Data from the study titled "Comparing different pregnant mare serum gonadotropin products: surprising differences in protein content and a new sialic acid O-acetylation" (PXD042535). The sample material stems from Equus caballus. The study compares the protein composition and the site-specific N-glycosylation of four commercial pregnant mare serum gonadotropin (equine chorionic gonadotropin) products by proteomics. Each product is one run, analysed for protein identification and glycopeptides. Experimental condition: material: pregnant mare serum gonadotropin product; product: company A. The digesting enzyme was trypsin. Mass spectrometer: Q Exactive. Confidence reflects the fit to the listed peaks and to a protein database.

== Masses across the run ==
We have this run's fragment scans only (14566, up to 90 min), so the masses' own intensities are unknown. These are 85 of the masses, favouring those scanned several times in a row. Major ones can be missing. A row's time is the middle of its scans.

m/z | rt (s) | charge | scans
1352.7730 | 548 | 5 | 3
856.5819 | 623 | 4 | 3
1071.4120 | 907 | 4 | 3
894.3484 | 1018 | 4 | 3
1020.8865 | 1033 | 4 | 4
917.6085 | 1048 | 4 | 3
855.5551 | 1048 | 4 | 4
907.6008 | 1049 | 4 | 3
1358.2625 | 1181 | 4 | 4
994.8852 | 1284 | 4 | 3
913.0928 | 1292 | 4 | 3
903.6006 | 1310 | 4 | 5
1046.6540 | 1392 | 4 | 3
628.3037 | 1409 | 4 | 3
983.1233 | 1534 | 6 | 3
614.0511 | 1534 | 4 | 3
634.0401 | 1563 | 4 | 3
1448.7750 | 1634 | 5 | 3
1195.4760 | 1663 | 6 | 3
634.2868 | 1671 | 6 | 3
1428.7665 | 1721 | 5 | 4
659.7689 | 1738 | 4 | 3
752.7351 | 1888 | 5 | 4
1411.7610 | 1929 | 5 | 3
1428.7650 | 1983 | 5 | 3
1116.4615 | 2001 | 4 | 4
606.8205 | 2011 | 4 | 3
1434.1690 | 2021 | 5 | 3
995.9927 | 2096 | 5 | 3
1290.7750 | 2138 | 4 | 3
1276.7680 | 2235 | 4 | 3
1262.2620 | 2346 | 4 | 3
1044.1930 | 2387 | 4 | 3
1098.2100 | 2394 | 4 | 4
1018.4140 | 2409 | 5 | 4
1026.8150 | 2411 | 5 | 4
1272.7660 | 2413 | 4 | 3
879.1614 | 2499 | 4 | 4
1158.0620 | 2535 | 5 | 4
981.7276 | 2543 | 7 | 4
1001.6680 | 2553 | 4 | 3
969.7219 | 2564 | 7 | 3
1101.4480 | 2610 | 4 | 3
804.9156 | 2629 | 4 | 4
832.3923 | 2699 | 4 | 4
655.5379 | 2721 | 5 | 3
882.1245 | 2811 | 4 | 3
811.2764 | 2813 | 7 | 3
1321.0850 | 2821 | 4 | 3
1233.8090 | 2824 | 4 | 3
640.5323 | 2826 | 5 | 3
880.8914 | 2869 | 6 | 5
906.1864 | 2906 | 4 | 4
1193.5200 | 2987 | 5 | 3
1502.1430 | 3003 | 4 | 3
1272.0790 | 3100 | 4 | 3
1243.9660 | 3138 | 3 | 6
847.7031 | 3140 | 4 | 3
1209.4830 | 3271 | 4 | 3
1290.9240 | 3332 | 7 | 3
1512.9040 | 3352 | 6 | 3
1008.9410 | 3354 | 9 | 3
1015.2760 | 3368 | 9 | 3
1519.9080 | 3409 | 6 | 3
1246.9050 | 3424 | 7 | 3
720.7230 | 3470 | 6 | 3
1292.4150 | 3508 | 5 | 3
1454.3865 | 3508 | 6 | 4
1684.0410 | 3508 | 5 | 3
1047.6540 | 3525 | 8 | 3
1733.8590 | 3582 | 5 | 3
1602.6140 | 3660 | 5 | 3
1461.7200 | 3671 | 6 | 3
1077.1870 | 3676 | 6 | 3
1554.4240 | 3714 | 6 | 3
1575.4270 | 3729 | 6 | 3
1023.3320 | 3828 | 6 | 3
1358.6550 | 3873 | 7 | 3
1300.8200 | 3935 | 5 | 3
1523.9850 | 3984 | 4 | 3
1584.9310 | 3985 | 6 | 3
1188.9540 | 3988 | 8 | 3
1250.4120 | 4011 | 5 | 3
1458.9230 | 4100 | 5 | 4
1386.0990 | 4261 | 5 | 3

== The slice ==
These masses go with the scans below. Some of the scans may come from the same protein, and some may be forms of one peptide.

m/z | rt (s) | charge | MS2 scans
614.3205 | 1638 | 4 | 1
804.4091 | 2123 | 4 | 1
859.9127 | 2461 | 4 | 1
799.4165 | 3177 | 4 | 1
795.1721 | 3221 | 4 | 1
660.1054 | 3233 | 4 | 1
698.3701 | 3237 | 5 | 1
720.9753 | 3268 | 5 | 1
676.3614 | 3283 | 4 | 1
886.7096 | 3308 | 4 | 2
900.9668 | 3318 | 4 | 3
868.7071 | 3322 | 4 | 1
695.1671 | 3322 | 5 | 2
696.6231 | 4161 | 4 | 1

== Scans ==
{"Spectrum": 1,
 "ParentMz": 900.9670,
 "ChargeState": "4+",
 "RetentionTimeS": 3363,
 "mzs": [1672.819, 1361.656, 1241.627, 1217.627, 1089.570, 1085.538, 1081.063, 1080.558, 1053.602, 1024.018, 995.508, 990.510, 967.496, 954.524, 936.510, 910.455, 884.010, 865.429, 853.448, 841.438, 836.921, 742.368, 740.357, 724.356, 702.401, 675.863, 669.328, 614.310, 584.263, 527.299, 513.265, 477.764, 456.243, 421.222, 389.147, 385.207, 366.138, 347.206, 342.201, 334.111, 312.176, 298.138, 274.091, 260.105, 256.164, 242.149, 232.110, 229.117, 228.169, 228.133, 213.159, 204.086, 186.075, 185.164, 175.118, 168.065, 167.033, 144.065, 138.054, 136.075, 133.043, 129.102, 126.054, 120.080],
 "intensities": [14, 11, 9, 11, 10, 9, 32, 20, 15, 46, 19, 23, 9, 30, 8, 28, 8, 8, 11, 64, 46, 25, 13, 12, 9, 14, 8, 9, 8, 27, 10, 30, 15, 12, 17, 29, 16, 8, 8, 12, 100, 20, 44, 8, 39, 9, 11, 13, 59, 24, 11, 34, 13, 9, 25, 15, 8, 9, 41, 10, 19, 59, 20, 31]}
Assignments: imm F (120.080); a1 (129.102); imm C(cam) (133.043); y1 (175.118); VL-CO internal (185.164); VL internal (213.159); QV internal (228.133); a2 (228.169); VE internal (229.117); C[Carbamidomethyl]V-CO internal (232.110); b2 (256.164); C[Carbamidomethyl]V internal (260.105); y2 (312.176); LVE internal (342.201); b3 (385.207); VEC[Carbamidomethyl] internal (389.147); b4 (456.243); b5 (513.265); PASEAQ internal (584.263); b6 (614.310); y5 (669.328); b7-H2O (724.356); b7 (742.368); y15(2+) (836.921); b8 (841.438); y7 (853.448); y16(2+) (910.455); b9-H2O (936.510); b9 (954.524); y8 (990.510); y18(2+) (995.508); y19(2+) (1024.018); y20(2+) (1080.558); y20(2+) isotope (1081.063); y9 (1089.570); y10 (1217.627); y15 (1672.819)
Best hit: [Carbamidomethyl]-VVEAGTQVLVEC[Carbamidomethyl]VLGGLFPASEAQVHLALEDHR
Match confidence: 0.70
Other candidates: n/a

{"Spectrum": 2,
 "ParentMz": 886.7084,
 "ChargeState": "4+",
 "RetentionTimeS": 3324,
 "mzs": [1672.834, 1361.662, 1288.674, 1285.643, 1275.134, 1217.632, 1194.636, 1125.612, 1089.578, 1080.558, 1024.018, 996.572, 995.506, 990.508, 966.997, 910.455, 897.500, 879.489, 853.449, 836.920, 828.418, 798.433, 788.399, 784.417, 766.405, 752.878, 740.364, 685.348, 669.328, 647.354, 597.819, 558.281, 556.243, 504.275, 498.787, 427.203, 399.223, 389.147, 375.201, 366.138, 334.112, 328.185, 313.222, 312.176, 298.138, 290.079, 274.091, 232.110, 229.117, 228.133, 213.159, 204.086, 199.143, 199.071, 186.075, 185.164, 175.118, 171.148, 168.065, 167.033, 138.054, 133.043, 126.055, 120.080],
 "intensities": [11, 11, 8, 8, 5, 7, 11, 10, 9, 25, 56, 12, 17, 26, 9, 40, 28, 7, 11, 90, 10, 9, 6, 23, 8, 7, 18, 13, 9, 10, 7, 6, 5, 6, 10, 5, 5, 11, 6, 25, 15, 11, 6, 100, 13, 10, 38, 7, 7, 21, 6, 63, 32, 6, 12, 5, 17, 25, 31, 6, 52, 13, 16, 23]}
Assignments: imm F (120.080); imm C(cam) (133.043); a2 (171.148); y1 (175.118); VL-CO internal (185.164); b2 (199.143); VL internal (213.159); QV internal (228.133); VE internal (229.117); EC[Carbamidomethyl] internal (290.079); y2 (312.176); b3 (328.185); GGLF internal (375.201); VEC[Carbamidomethyl] internal (389.147); b4 (399.223); y3 (427.203); y4 (556.243); y15(3+) (558.281); y5 (669.328); b7 (685.348); y6 (740.364); y13(2+) (752.878); b8-H2O (766.405); b8 (784.417); y14(2+) (788.399); y15(2+) (836.920); y7 (853.449); b9-H2O (879.489); b9 (897.500); y16(2+) (910.455); y17(2+) (966.997); y8 (990.508); y18(2+) (995.506); b10 (996.572); y19(2+) (1024.018); y20(2+) (1080.558); y9 (1089.578); b11 (1125.612); y10 (1217.632); b12 (1285.643); y11 (1288.674); y15 (1672.834)
Best hit: VVEAGTQVLVEC[Carbamidomethyl]VLGGLFPASEAQVHLALEDHR
Match confidence: 0.99
Other candidates: n/a

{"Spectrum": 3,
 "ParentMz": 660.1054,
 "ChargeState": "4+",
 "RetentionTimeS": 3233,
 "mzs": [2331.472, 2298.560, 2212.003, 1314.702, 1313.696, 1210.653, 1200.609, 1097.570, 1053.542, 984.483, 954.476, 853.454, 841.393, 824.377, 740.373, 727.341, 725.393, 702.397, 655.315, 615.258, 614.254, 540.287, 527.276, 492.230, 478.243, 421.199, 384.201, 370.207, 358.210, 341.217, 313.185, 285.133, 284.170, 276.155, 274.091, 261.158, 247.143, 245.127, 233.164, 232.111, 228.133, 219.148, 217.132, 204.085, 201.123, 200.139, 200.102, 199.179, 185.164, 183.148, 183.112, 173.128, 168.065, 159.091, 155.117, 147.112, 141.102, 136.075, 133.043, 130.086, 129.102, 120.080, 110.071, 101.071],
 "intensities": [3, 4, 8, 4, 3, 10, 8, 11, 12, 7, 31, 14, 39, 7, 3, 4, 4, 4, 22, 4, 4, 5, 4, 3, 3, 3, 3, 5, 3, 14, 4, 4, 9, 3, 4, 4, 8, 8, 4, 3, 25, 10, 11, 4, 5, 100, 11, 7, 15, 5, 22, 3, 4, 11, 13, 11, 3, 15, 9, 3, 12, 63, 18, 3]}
Assignments: imm Q (101.071); imm H (110.071); imm F (120.080); y1-H2O (129.102); y1-NH3 (130.086); y1 (147.112); imm W (159.091); a2 (200.139); PF-CO internal (217.132); FV-CO internal (219.148); b2 (228.133); IF-CO internal (233.164); PF internal (245.127); FV internal (247.143); IF internal (261.158); y2 (284.170); FH internal (285.133); b3 (341.217); PFL internal (358.210); FHV internal (384.201); y6(2+) (421.199); y8(2+) (527.276); y4 (540.287); y5 (655.315); y6 (841.393); y7 (954.476); y8 (1053.542); y9 (1200.609); y10 (1313.696); y10 isotope (1314.702)
Best hit: NLLIFHVDQPFLFVLWDQQHK
Match confidence: 0.99
Other candidates: n/a

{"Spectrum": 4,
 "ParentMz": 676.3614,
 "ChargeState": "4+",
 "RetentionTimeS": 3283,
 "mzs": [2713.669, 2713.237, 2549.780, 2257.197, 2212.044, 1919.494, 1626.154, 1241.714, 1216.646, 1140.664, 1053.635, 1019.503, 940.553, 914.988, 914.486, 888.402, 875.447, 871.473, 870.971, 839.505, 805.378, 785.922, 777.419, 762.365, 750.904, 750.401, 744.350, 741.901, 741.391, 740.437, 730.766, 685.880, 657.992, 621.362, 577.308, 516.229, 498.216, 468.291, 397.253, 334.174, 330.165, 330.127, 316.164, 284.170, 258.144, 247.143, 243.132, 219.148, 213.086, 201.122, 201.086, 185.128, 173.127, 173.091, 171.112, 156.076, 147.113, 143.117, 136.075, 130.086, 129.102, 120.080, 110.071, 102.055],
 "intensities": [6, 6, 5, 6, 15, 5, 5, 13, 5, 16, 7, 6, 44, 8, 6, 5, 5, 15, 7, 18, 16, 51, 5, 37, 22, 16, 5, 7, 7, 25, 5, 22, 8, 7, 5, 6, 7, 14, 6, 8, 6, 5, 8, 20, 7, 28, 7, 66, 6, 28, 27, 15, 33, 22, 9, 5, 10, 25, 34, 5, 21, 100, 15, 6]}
Assignments: imm E (102.055); y1-H2O (129.102); y1-NH3 (130.086); y1 (147.113); a2 (173.127); b2 (201.122); b3 (258.144); b7 (741.391); b15-NH3(2+) (777.419); b15(2+) (785.922); b17(2+) (870.971); y9 (1019.503)
Best hit: TVGWSPLM[Oxidation]LAALTGRLGM[Oxidation]AQQLVEK
Match confidence: 0.75
Other candidates: n/a

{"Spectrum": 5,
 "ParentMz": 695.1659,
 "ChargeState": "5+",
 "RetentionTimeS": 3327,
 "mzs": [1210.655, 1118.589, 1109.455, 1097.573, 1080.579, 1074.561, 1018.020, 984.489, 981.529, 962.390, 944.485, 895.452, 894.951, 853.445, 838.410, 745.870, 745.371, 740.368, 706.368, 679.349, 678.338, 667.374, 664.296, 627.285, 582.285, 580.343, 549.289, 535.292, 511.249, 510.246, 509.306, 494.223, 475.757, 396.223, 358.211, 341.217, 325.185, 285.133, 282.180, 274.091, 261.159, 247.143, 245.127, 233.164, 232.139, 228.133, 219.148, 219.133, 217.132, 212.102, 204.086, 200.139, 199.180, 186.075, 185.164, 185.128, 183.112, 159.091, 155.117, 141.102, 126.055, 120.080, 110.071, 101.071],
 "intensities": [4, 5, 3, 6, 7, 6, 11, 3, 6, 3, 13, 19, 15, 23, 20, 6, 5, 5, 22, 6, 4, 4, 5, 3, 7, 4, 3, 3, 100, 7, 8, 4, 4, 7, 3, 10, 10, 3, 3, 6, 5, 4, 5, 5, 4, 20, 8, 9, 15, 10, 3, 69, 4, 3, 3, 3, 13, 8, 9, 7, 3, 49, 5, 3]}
Against scan 3, the neutral mass is about 834.40 Da heavier. The peaks in common include that scan's b2 and b3. Shifted by that mass, divided by the ion's charge: that scan's y1 to 981.529 (y8 here), y2 to 1118.589 (y9 here), y6(2+) to 838.410 (y13(2+) here), y8(2+) to 944.485 (y15(2+) here).
Assignments: imm Q (101.071); imm H (110.071); imm F (120.080); imm W (159.091); a2 (200.139); PF-CO internal (217.132); FV-CO internal (219.148); b2 (228.133); y2 (232.139); IF-CO internal (233.164); PF internal (245.127); FV internal (247.143); IF internal (261.159); FH internal (285.133); b3 (341.217); PFL internal (358.211); y4 (510.246); y11-NH3(2+) (679.349); y6 (706.368); y12(2+) (745.371); y12(2+) isotope (745.870); y13(2+) (838.410); y14(2+) (894.951); y14(2+) isotope (895.452); y15(2+) (944.485); y8 (981.529); y16(2+) (1018.020); y17(2+) (1074.561); b9 (1080.579); y9 (1118.589)
Best hit: NLLIFHVDQPFLFVLWDQQHKFPVFMGR
Match confidence: 0.99
Other candidates: n/a

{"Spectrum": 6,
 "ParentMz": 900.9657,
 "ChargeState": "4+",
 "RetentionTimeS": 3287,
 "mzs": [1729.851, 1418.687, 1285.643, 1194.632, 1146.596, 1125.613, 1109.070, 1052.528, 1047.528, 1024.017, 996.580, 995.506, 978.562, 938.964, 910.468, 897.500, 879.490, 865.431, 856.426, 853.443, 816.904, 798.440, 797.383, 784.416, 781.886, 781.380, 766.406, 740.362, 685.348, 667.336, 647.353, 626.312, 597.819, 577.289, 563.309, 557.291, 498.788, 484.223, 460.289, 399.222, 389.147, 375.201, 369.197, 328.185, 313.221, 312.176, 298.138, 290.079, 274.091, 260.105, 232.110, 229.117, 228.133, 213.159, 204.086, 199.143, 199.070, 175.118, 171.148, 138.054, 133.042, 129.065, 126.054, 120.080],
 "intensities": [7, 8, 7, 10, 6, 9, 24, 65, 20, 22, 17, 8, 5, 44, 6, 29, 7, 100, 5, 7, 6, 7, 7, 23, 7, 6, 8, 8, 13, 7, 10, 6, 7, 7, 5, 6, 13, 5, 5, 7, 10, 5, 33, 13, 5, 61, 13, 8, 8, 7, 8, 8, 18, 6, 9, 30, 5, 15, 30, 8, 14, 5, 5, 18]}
Against scan 2, the neutral mass is about 57.03 Da heavier. The peaks in common include scan 2's b3, b4, b7, b8, b9, b11, b12 and y1. Shifted by that mass: scan 2's y2 to 369.197, y3 to 484.223, y6 to 797.383, y7 to 910.468, y8 to 1047.528.
Assignments: imm F (120.080); AG internal (129.065); imm C(cam) (133.042); a2 (171.148); y1 (175.118); b2 (199.143); VL internal (213.159); QV internal (228.133); VE internal (229.117); C[Carbamidomethyl]V-CO internal (232.110); C[Carbamidomethyl]V internal (260.105); EC[Carbamidomethyl] internal (290.079); b3 (328.185); y2 (369.197); GGLF internal (375.201); VEC[Carbamidomethyl] internal (389.147); b4 (399.222); y3 (484.223); b6 (557.291); y15(3+) (577.289); y16(3+) (626.312); b7-H2O (667.336); b7 (685.348); b8-H2O (766.406); y13(2+) (781.380); y13(2+) isotope (781.886); b8 (784.416); y6 (797.383); y14(2+) (816.904); y15-H2O(2+) (856.426); y15(2+) (865.431); b9-H2O (879.490); b9 (897.500); y7 (910.468); y16(2+) (938.964); b10-H2O (978.562); y17(2+) (995.506); y18(2+) (1024.017); y8 (1047.528); y19(2+) (1052.528); y20(2+) (1109.070); b11 (1125.613); y9 (1146.596); b12 (1285.643); y15 (1729.851)
Best hit: VVEAGTQVLVEC[Carbamidomethyl]VLGGLFPASEAQVHLALEDH[Carbamidomethyl]R
Match confidence: 0.60
Other candidates: VVEAGTQVLVEC[Carbamidomethyl]VLGGLFPASEAQVHLALED[Carbamidomethyl]HR 0.10

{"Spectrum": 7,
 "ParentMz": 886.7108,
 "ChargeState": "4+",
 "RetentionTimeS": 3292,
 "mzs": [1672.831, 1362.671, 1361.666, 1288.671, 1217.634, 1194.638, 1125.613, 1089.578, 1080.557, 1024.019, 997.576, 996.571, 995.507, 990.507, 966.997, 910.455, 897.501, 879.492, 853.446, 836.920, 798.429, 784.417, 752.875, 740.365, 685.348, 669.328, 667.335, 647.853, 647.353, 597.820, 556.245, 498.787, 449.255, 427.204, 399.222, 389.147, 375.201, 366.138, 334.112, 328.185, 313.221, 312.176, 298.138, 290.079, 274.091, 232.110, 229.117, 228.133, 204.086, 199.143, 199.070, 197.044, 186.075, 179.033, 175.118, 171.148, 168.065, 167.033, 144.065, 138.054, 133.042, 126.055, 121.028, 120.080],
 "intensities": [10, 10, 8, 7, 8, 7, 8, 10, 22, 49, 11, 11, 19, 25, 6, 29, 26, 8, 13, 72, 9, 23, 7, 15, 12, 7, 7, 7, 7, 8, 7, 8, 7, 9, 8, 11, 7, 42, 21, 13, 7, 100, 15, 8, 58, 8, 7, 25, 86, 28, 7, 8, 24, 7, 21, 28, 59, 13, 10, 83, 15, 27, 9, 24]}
Same precursor as scan 2. The peaks in common include scan 2's y13(2+), y15, y15(2+), y16(2+), y17(2+), y18(2+), y19(2+) and y20(2+).
Assignments: imm F (120.080); imm C(cam) (133.042); a2 (171.148); y1 (175.118); b2 (199.143); QV internal (228.133); VE internal (229.117); EC[Carbamidomethyl] internal (290.079); y2 (312.176); b3 (328.185); GGLF internal (375.201); VEC[Carbamidomethyl] internal (389.147); b4 (399.222); y3 (427.204); y4 (556.245); b7-H2O (667.335); y5 (669.328); b7 (685.348); y6 (740.365); y13(2+) (752.875); b8 (784.417); y15(2+) (836.920); y7 (853.446); b9-H2O (879.492); b9 (897.501); y16(2+) (910.455); y17(2+) (966.997); y8 (990.507); y18(2+) (995.507); b10 (996.571); b10 isotope (997.576); y19(2+) (1024.019); y20(2+) (1080.557); y9 (1089.578); b11 (1125.613); y10 (1217.634); y11 (1288.671); y15 (1672.831)
Best hit: VVEAGTQVLVEC[Carbamidomethyl]VLGGLFPASEAQVHLALEDHR
Match confidence: 0.99
Other candidates: n/a

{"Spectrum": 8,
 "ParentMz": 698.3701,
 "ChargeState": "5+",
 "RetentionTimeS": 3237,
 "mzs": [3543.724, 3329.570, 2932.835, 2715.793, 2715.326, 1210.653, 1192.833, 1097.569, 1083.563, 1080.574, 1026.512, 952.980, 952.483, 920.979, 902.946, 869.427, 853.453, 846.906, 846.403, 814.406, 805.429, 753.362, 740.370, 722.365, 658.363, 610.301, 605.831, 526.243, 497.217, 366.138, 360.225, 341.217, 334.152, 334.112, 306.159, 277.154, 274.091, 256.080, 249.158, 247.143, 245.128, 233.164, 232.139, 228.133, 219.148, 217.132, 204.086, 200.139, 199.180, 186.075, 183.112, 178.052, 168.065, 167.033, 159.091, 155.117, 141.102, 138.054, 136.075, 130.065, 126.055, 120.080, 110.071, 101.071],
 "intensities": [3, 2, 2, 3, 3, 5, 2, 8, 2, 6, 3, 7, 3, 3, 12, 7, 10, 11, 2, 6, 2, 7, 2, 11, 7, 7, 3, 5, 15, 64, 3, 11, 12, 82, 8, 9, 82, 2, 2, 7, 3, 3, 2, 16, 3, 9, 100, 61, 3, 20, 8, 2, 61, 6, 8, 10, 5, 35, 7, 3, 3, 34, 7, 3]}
Relative to scan 5, the neutral mass is about 16.02 Da heavier. Shared peaks include scan 5's b2, b3, b9 and y2. Moved by the same mass, divided by the ion's charge: that scan's y13(2+) to 846.403, y14(2+) to 902.946, y15(2+) to 952.483.
Assignments: imm Q (101.071); imm H (110.071); imm F (120.080); imm W (159.091); a2 (200.139); b2 (228.133); y2 (232.139); b3 (341.217); LFV internal (360.225); y4 (526.243); y6-CH4SO (658.363); y6 (722.365); y12(2+) (753.362); y7-CH4SO (805.429); y13-CH4SO(2+) (814.406); y13(2+) (846.403); y7 (869.427); y14(2+) (902.946); y15(2+) (952.483); b9 (1080.574)
Best hit: NLLIFHVDQPFLFVLWDQQHKFPVFM[Oxidation]GR
Match confidence: 0.90
Other candidates: n/a

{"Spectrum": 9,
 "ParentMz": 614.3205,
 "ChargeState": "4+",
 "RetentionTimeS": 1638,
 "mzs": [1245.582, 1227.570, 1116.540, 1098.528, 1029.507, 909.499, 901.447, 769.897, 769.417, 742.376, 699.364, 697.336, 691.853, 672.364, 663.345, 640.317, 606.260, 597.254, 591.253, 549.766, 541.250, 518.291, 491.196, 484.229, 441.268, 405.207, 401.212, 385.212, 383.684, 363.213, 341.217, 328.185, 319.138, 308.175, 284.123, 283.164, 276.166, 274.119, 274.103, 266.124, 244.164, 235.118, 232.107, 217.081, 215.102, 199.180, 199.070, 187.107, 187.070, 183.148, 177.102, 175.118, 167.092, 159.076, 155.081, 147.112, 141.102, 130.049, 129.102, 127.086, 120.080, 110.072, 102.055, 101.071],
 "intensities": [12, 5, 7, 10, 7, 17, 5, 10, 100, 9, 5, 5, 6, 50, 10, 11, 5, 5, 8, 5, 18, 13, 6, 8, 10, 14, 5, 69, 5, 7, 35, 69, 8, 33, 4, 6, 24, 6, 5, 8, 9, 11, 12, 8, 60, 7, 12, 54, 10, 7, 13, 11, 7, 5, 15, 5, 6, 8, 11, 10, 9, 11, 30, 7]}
Assignments: imm Q (101.071); imm E (102.055); imm H (110.072); PG-CO internal (127.086); PG internal (155.081); EG-CO internal (159.076); y1 (175.118); EG internal (187.070); a2 (187.107); SE-H2O internal (199.070); b2 (215.102); SE internal (217.081); PH internal (235.118); EGS internal (274.103); y2 (276.166); PEG internal (284.123); y5(2+) (308.175); b3 (328.185); PHK internal (363.213); y7(2+) (385.212); y3 (405.207); b4 (441.268); y4 (518.291); y6 (672.364); y7 (769.417); b15-H2O(2+) (769.897)
Best hit: DVLLPHKPAPEGSQSEPGPLETR
Match confidence: 0.90
Other candidates: n/a

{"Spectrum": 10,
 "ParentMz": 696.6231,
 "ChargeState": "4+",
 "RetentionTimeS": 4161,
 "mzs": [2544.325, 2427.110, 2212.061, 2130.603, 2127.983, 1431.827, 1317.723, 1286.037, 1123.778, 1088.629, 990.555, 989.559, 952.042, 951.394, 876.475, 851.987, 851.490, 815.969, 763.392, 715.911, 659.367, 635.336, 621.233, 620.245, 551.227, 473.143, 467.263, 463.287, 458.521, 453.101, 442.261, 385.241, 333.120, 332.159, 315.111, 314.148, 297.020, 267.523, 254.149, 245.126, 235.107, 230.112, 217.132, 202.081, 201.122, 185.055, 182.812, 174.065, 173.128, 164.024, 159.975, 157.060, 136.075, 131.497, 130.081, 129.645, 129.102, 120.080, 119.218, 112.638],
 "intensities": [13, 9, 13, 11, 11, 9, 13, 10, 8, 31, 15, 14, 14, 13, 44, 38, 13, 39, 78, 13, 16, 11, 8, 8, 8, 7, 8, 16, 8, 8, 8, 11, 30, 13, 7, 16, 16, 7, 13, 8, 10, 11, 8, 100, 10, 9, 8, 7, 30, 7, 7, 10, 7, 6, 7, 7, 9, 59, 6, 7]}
Assignments: imm F (120.080); y1-H2O (129.102); SI-CO internal (173.128); b2-NH3 (185.055); SI internal (201.122); b2 (202.081); PF-CO internal (217.132); TQ internal (230.112); FS internal (235.107); PF internal (245.126); FSP-H2O internal (314.148); b3-H2O (315.111); FSP internal (332.159); b3 (333.120); IASL internal (385.241); LTQV internal (442.261); y4 (463.287); b5 (551.227); b6-H2O (620.245); b6-NH3 (621.233); y6 (635.336); y13(2+) (659.367); y14(2+) (715.911); y8 (763.392); y16(2+) (815.969); y17(2+) (851.490); y9 (876.475); b9-H2O (951.394); y10 (989.559); y10 isotope (990.555); y11 (1088.629); y13 (1317.723)
Best hit: SNMAFSPFSIASLLTQVLLGAGDSTKK
Match confidence: 0.99
Other candidates: n/a

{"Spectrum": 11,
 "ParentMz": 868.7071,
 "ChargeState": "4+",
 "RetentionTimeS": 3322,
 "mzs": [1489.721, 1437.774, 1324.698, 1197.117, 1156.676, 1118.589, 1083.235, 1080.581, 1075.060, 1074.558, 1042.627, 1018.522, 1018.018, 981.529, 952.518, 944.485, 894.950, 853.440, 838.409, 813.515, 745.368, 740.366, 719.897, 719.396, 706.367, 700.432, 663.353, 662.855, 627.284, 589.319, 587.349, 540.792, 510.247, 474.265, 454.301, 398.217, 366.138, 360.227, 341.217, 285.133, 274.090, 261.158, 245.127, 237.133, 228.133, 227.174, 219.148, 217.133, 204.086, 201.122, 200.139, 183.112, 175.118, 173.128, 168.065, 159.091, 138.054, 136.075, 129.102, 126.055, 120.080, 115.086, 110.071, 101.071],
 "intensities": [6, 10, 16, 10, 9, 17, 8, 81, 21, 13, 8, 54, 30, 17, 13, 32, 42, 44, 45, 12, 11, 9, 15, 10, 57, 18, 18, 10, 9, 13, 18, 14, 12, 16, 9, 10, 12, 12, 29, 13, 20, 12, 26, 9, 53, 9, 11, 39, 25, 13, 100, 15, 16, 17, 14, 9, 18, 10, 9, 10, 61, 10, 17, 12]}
Same neutral mass as scan 5, in a different charge state and at about the same time. Shared peaks include scan 5's y8, y9, y12(2+), y13(2+), y14(2+), y15(2+), y16(2+) and y17(2+).
Assignments: imm Q (101.071); imm H (110.071); imm F (120.080); imm W (159.091); y1 (175.118); a2 (200.139); PF-CO internal (217.133); LL internal (227.174); b2 (228.133); HV internal (237.133); PF internal (245.127); IF internal (261.158); FH internal (285.133); b3 (341.217); LFV internal (360.227); IFH internal (398.217); b4 (454.301); y4 (510.247); b9(2+) (540.792); b10(2+) (589.319); b11(2+) (662.855); y6 (706.367); b12(2+) (719.396); b12(2+) isotope (719.897); y12(2+) (745.368); y13(2+) (838.409); y7 (853.440); y14(2+) (894.950); y15(2+) (944.485); b8 (952.518); y8 (981.529); y16(2+) (1018.018); y16(2+) isotope (1018.522); y17(2+) (1074.558); y17(2+) isotope (1075.060); b9 (1080.581); y9 (1118.589); b11 (1324.698); b12 (1437.774); y12 (1489.721)
Best hit: NLLIFHVDQPFLFVLWDQQHKFPVFMGR
Match confidence: 0.99
Other candidates: n/a

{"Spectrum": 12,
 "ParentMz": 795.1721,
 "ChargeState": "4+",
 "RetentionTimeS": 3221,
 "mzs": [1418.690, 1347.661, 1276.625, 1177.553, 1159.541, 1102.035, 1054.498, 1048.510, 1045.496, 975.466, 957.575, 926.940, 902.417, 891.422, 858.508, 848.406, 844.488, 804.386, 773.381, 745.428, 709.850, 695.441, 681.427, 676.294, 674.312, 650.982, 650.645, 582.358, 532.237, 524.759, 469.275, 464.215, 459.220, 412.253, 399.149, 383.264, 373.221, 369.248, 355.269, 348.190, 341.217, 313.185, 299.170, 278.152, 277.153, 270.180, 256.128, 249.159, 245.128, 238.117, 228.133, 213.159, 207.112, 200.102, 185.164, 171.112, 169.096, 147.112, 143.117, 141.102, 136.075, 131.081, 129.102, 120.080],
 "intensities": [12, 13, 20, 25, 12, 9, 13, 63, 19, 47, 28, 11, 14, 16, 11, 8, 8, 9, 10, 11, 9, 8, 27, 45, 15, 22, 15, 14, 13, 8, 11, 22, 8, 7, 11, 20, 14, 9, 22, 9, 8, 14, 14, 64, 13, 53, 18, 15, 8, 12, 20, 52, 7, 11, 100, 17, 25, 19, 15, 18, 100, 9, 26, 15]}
Assignments: imm F (120.080); y1-H2O (129.102); imm Y (136.075); PA-CO internal (141.102); GI-CO internal (143.117); y1 (147.112); PA internal (169.096); GI internal (171.112); a2 (185.164); QA internal (200.102); b2 (213.159); VQ internal (228.133); GTP-H2O internal (238.117); PF internal (245.128); LY-CO internal (249.159); GTP internal (256.128); b3 (270.180); LY internal (277.153); y2 (278.152); VQA internal (299.170); QAL internal (313.185); IVQ internal (341.217); ALY internal (348.190); a4 (355.269); VGIV internal (369.248); PFK internal (373.221); b4 (383.264); PDAD internal (399.149); IVQA internal (412.253); y4 (464.215); y9(2+) (524.759); PASFE internal (532.237); y18(3+) (650.645); y18(3+) isotope (650.982); y6 (676.294); b7 (681.427); y13(2+) (709.850); y7 (804.386); y16(2+) (891.422); y17(2+) (926.940); b9 (957.575); y18(2+) (975.466); y20-H2O(2+) (1045.496); y9 (1048.510); y20(2+) (1054.498); y21-H2O(2+) (1102.035); y10-H2O (1159.541); y10 (1177.553); y11 (1276.625); y12 (1347.661); y13 (1418.690)
Best hit: LVGIVQALYLGTPASFEAAVEPFKPDADMK
Match confidence: 0.99
Other candidates: n/a

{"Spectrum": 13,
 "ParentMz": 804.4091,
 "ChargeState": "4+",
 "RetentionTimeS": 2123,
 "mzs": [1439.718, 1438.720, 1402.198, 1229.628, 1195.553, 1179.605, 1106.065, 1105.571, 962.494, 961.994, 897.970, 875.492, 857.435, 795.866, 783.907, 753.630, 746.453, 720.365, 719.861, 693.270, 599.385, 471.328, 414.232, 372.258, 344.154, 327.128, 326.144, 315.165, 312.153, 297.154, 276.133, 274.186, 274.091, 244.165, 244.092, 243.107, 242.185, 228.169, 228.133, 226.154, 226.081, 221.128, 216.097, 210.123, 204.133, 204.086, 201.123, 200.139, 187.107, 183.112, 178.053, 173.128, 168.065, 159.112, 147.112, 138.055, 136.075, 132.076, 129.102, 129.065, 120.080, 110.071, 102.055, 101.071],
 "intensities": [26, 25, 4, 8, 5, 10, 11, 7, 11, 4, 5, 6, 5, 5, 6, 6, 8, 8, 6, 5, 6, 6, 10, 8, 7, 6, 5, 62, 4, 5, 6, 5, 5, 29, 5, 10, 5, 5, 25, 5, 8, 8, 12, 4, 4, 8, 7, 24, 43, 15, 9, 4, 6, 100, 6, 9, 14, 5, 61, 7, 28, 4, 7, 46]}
Assignments: imm Q (101.071); imm E (102.055); imm F (120.080); y1-H2O (129.102); imm Y (136.075); y1 (147.112); a2 (159.112); VT-CO internal (173.128); VT-H2O internal (183.112); b2 (187.107); VQ-CO internal (200.139); VT internal (201.123); TN internal (216.097); EN-H2O internal (226.081); y2-H2O (226.154); VQ internal (228.133); VK internal (228.169); LK internal (242.185); NQ internal (243.107); EN internal (244.092); y2 (244.165); FQ internal (276.133); b3-H2O (297.154); b3 (315.165); TNQ-H2O internal (326.144); TNQ internal (344.154); y3 (372.258); b4 (414.232); y4 (471.328); y5 (599.385); PDTSYE internal (693.270); y12(2+) (719.861); y12(2+) isotope (720.365); y6 (746.453); y13(2+) (783.907); y7 (875.492); y16(2+) (961.994); y19(2+) (1105.571); y19(2+) isotope (1106.065); y21(2+) (1229.628); y12 (1438.720); y12 isotope (1439.718)
Best hit: SVQVTNQTFSTVENLKPDTSYEFQVKPK
Match confidence: 0.99
Other candidates: n/a

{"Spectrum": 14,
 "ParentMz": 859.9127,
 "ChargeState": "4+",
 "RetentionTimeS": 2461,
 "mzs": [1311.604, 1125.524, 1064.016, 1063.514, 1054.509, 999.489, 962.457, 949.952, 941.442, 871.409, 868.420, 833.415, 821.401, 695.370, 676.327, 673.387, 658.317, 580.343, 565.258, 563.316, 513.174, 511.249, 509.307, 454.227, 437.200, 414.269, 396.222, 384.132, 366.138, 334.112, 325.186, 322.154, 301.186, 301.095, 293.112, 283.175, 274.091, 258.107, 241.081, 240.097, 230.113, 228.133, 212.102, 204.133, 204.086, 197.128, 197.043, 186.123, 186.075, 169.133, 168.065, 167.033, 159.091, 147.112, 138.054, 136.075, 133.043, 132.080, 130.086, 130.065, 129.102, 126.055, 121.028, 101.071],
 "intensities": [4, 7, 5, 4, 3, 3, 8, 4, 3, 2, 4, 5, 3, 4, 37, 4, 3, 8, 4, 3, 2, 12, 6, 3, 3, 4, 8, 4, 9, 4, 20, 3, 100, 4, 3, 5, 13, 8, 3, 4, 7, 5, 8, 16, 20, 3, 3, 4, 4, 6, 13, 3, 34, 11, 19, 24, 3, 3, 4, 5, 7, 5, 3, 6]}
Assignments: a1 (101.071); y1-H2O (129.102); y1-NH3 (130.086); imm C(cam) (133.043); imm Y (136.075); y1 (147.112); imm W (159.091); PV-CO internal (169.133); y2-H2O (186.123); PV internal (197.128); y2 (204.133); VQ internal (228.133); a2 (230.113); b2-H2O (240.097); b2-NH3 (241.081); b2 (258.107); y3-H2O (283.175); YE internal (293.112); y3 (301.186); PVQ internal (325.186); y4 (414.269); b4-NH3 (437.200); b4 (454.227); b5-NH3 (565.258); PVQFGE internal (658.317); y7 (673.387); y8 (833.415); b16(2+) (868.420); b17-NH3(2+) (941.442); b17(2+) (949.952); y9 (962.457); b18(2+) (999.489); b19-H2O(2+) (1054.509); b19(2+) (1063.514); b19(2+) isotope (1064.016); y10 (1125.524); y11 (1311.604)
Best hit: QEPVQFGEIGGHTQINYVQWYEC[Carbamidomethyl]GTTIPGK
Match confidence: 0.90
Other candidates: n/a

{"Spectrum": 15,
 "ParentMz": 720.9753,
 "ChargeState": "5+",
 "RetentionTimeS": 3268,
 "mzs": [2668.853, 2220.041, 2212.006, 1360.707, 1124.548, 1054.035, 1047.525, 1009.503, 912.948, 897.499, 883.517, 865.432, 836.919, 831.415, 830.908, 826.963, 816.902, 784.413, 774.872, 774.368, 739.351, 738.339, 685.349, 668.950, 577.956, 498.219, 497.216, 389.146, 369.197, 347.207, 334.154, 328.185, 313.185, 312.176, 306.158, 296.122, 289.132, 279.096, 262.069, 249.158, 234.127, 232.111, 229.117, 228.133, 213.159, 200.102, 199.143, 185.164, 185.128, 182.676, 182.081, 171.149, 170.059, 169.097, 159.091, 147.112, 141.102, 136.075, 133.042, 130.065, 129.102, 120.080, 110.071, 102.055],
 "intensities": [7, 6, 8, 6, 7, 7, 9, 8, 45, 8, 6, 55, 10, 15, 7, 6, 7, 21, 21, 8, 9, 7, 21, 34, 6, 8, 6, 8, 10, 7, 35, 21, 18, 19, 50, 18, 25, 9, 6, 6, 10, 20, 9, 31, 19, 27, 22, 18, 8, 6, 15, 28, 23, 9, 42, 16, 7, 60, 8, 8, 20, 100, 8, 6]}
Assignments: imm E (102.055); imm H (110.071); imm F (120.080); imm C(cam) (133.042); a2 (171.149); b2 (199.143); LGG internal (228.133); y2 (312.176); b3 (328.185); VEC[Carbamidomethyl] internal (389.146); b7 (685.349); b8 (784.413); y14(2+) (816.902); y15(2+) (865.432); b9 (897.499); y8 (1047.525)
Best hit: VVEAGTQVLVEC[Carbamidomethyl]VLGGLFPASEAQVH[Carbamidomethyl]LALEDHR
Match confidence: 0.25
Other candidates: VVEAGTQVLVEC[Carbamidomethyl]VLGGLFPASEAQVHLALEDH[Carbamidomethyl]R 0.10

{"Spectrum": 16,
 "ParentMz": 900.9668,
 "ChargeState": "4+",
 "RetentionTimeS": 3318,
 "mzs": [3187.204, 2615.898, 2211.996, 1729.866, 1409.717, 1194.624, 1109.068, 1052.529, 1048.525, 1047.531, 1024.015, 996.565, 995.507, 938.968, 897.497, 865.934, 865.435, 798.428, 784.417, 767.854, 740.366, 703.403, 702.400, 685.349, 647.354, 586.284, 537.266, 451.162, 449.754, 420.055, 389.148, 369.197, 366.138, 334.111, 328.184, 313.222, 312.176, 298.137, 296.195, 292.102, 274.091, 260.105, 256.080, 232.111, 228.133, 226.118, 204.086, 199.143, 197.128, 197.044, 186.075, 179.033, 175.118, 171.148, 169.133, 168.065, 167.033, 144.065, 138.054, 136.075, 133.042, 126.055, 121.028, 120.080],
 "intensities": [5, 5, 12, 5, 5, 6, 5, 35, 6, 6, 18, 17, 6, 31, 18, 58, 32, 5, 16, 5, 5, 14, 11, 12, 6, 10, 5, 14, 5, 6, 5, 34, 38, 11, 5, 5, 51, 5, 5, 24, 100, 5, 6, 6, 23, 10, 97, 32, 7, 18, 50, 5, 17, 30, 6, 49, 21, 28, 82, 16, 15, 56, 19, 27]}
Compared with scan 7, this peptide measures about 57.02 Da heavier. Shared peaks include scan 7's b3, b7, b8, b9, b10, y1, y2 and y6. Shifted by that mass, divided by the ion's charge: that scan's y8 to 1047.531, y15 to 1729.866, y15(2+) to 865.435, y16(2+) to 938.968, y17(2+) to 995.507.
Assignments: imm F (120.080); imm C(cam) (133.042); a2 (171.148); y1 (175.118); b2 (199.143); LGG internal (228.133); y2 (312.176); b3 (328.184); VEC[Carbamidomethyl] internal (389.148); b7 (685.349); y6 (740.366); b8 (784.417); y15(2+) (865.435); y15(2+) isotope (865.934); b9 (897.497); y16(2+) (938.968); y17(2+) (995.507); b10 (996.565); y18(2+) (1024.015); y8 (1047.531); y8 isotope (1048.525); y19(2+) (1052.529); y20(2+) (1109.068); y15 (1729.866)
Best hit: VVEAGTQVLVEC[Carbamidomethyl]VLGGLFPASEAQVH[Carbamidomethyl]LALEDHR
Match confidence: 0.70
Other candidates: n/a

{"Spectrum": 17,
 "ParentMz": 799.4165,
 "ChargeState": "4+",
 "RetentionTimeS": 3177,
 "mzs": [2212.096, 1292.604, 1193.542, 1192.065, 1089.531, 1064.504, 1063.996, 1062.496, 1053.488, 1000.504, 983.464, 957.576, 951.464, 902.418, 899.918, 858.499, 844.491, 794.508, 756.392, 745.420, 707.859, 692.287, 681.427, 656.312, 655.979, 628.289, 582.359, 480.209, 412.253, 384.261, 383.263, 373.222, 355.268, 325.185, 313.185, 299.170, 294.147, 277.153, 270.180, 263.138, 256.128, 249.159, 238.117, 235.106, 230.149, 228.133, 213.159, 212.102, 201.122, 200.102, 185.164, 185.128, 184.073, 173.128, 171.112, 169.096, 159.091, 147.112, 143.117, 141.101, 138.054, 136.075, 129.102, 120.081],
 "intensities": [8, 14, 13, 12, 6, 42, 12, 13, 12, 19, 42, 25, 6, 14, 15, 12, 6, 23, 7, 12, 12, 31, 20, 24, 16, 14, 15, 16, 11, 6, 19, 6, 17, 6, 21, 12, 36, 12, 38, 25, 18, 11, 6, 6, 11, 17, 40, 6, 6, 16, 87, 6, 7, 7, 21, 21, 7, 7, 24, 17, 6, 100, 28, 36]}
Assignments: imm F (120.081); y1-H2O (129.102); imm Y (136.075); PA-CO internal (141.101); GI-CO internal (143.117); y1 (147.112); PA internal (169.096); GI internal (171.112); AL internal (185.128); a2 (185.164); QA internal (200.102); b2 (213.159); VQ internal (228.133); y2-CH4SO (230.149); SF internal (235.106); GTP-H2O internal (238.117); LY-CO internal (249.159); GTP internal (256.128); b3 (270.180); LY internal (277.153); y2 (294.147); VQA internal (299.170); QAL internal (313.185); a4 (355.268); PFK internal (373.222); b4 (383.263); IVQA internal (412.253); y4 (480.209); y6-CH4SO (628.289); y18(3+) (655.979); y18(3+) isotope (656.312); b7 (681.427); y6 (692.287); b8 (794.508); y18-CH4SO(2+) (951.464); b9 (957.576); y18(2+) (983.464); y9-CH4SO (1000.504); y20-H2O(2+) (1053.488); y20(2+) (1062.496); y9 (1064.504); y22-NH3(2+) (1192.065); y10 (1193.542); y11 (1292.604)
Best hit: LVGIVQALYLGTPASFEAAVEPFKPDADM[Oxidation]K selected as M+1
Match confidence: 0.99
Other candidates: n/a

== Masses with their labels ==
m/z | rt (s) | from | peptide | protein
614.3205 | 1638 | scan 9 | DVLLPHKPAPEGSQSEPGPLETR | ABI3BP
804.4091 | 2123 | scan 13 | SVQVTNQTFSTVENLKPDTSYEFQVKPK | ABI3BP
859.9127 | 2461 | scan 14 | QEPVQFGEIGGHTQINYVQWYEC[Carbamidomethyl]GTTIPGK | ABI3BP
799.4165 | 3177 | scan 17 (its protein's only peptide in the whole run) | LVGIVQALYLGTPASFEAAVEPFKPDADM[Oxidation]K selected as M+1 | SCGB1A1A (rests on one peptide)
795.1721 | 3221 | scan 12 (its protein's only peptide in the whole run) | LVGIVQALYLGTPASFEAAVEPFKPDADMK | SCGB1A1A (rests on one peptide)
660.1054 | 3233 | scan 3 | NLLIFHVDQPFLFVLWDQQHK | SERPING1
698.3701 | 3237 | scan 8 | NLLIFHVDQPFLFVLWDQQHKFPVFM[Oxidation]GR | SERPING1
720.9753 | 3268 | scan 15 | VVEAGTQVLVEC[Carbamidomethyl]VLGGLFPASEAQVH[Carbamidomethyl]LALEDHR (only a guess) | Intercellular adhesion molecule 1 (A0A9L0TK47), if the peptide is right
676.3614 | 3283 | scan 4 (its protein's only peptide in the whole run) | TVGWSPLM[Oxidation]LAALTGRLGM[Oxidation]AQQLVEK (uncertain) | ANKS6, if the peptide is right (rests on one peptide)
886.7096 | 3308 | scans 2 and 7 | VVEAGTQVLVEC[Carbamidomethyl]VLGGLFPASEAQVHLALEDHR | Intercellular adhesion molecule 1 (A0A9L0TK47)
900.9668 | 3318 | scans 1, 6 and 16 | VVEAGTQVLVEC[Carbamidomethyl]VLGGLFPASEAQVH[Carbamidomethyl]LALEDHR (uncertain) | Intercellular adhesion molecule 1 (A0A9L0TK47), if the peptide is right
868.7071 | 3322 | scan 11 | NLLIFHVDQPFLFVLWDQQHKFPVFMGR | SERPING1
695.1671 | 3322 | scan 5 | NLLIFHVDQPFLFVLWDQQHKFPVFMGR | SERPING1
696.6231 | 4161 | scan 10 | SNMAFSPFSIASLLTQVLLGAGDSTKK | SERPING1

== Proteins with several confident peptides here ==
- Scans 3, 5, 8, 10 and 11: 3 peptides of Serpin family G member 1 (SERPING1, F7CZW9). These scans cover residues 233-259 and 535-562 of its 568 residues.
- Scans 9, 13 and 14: 3 peptides of ABI family member 3 binding protein (ABI3BP, A0A3Q2HMS9). These scans cover residues 1203-1225, 1509-1536 and 1667-1696 of its 1697 residues.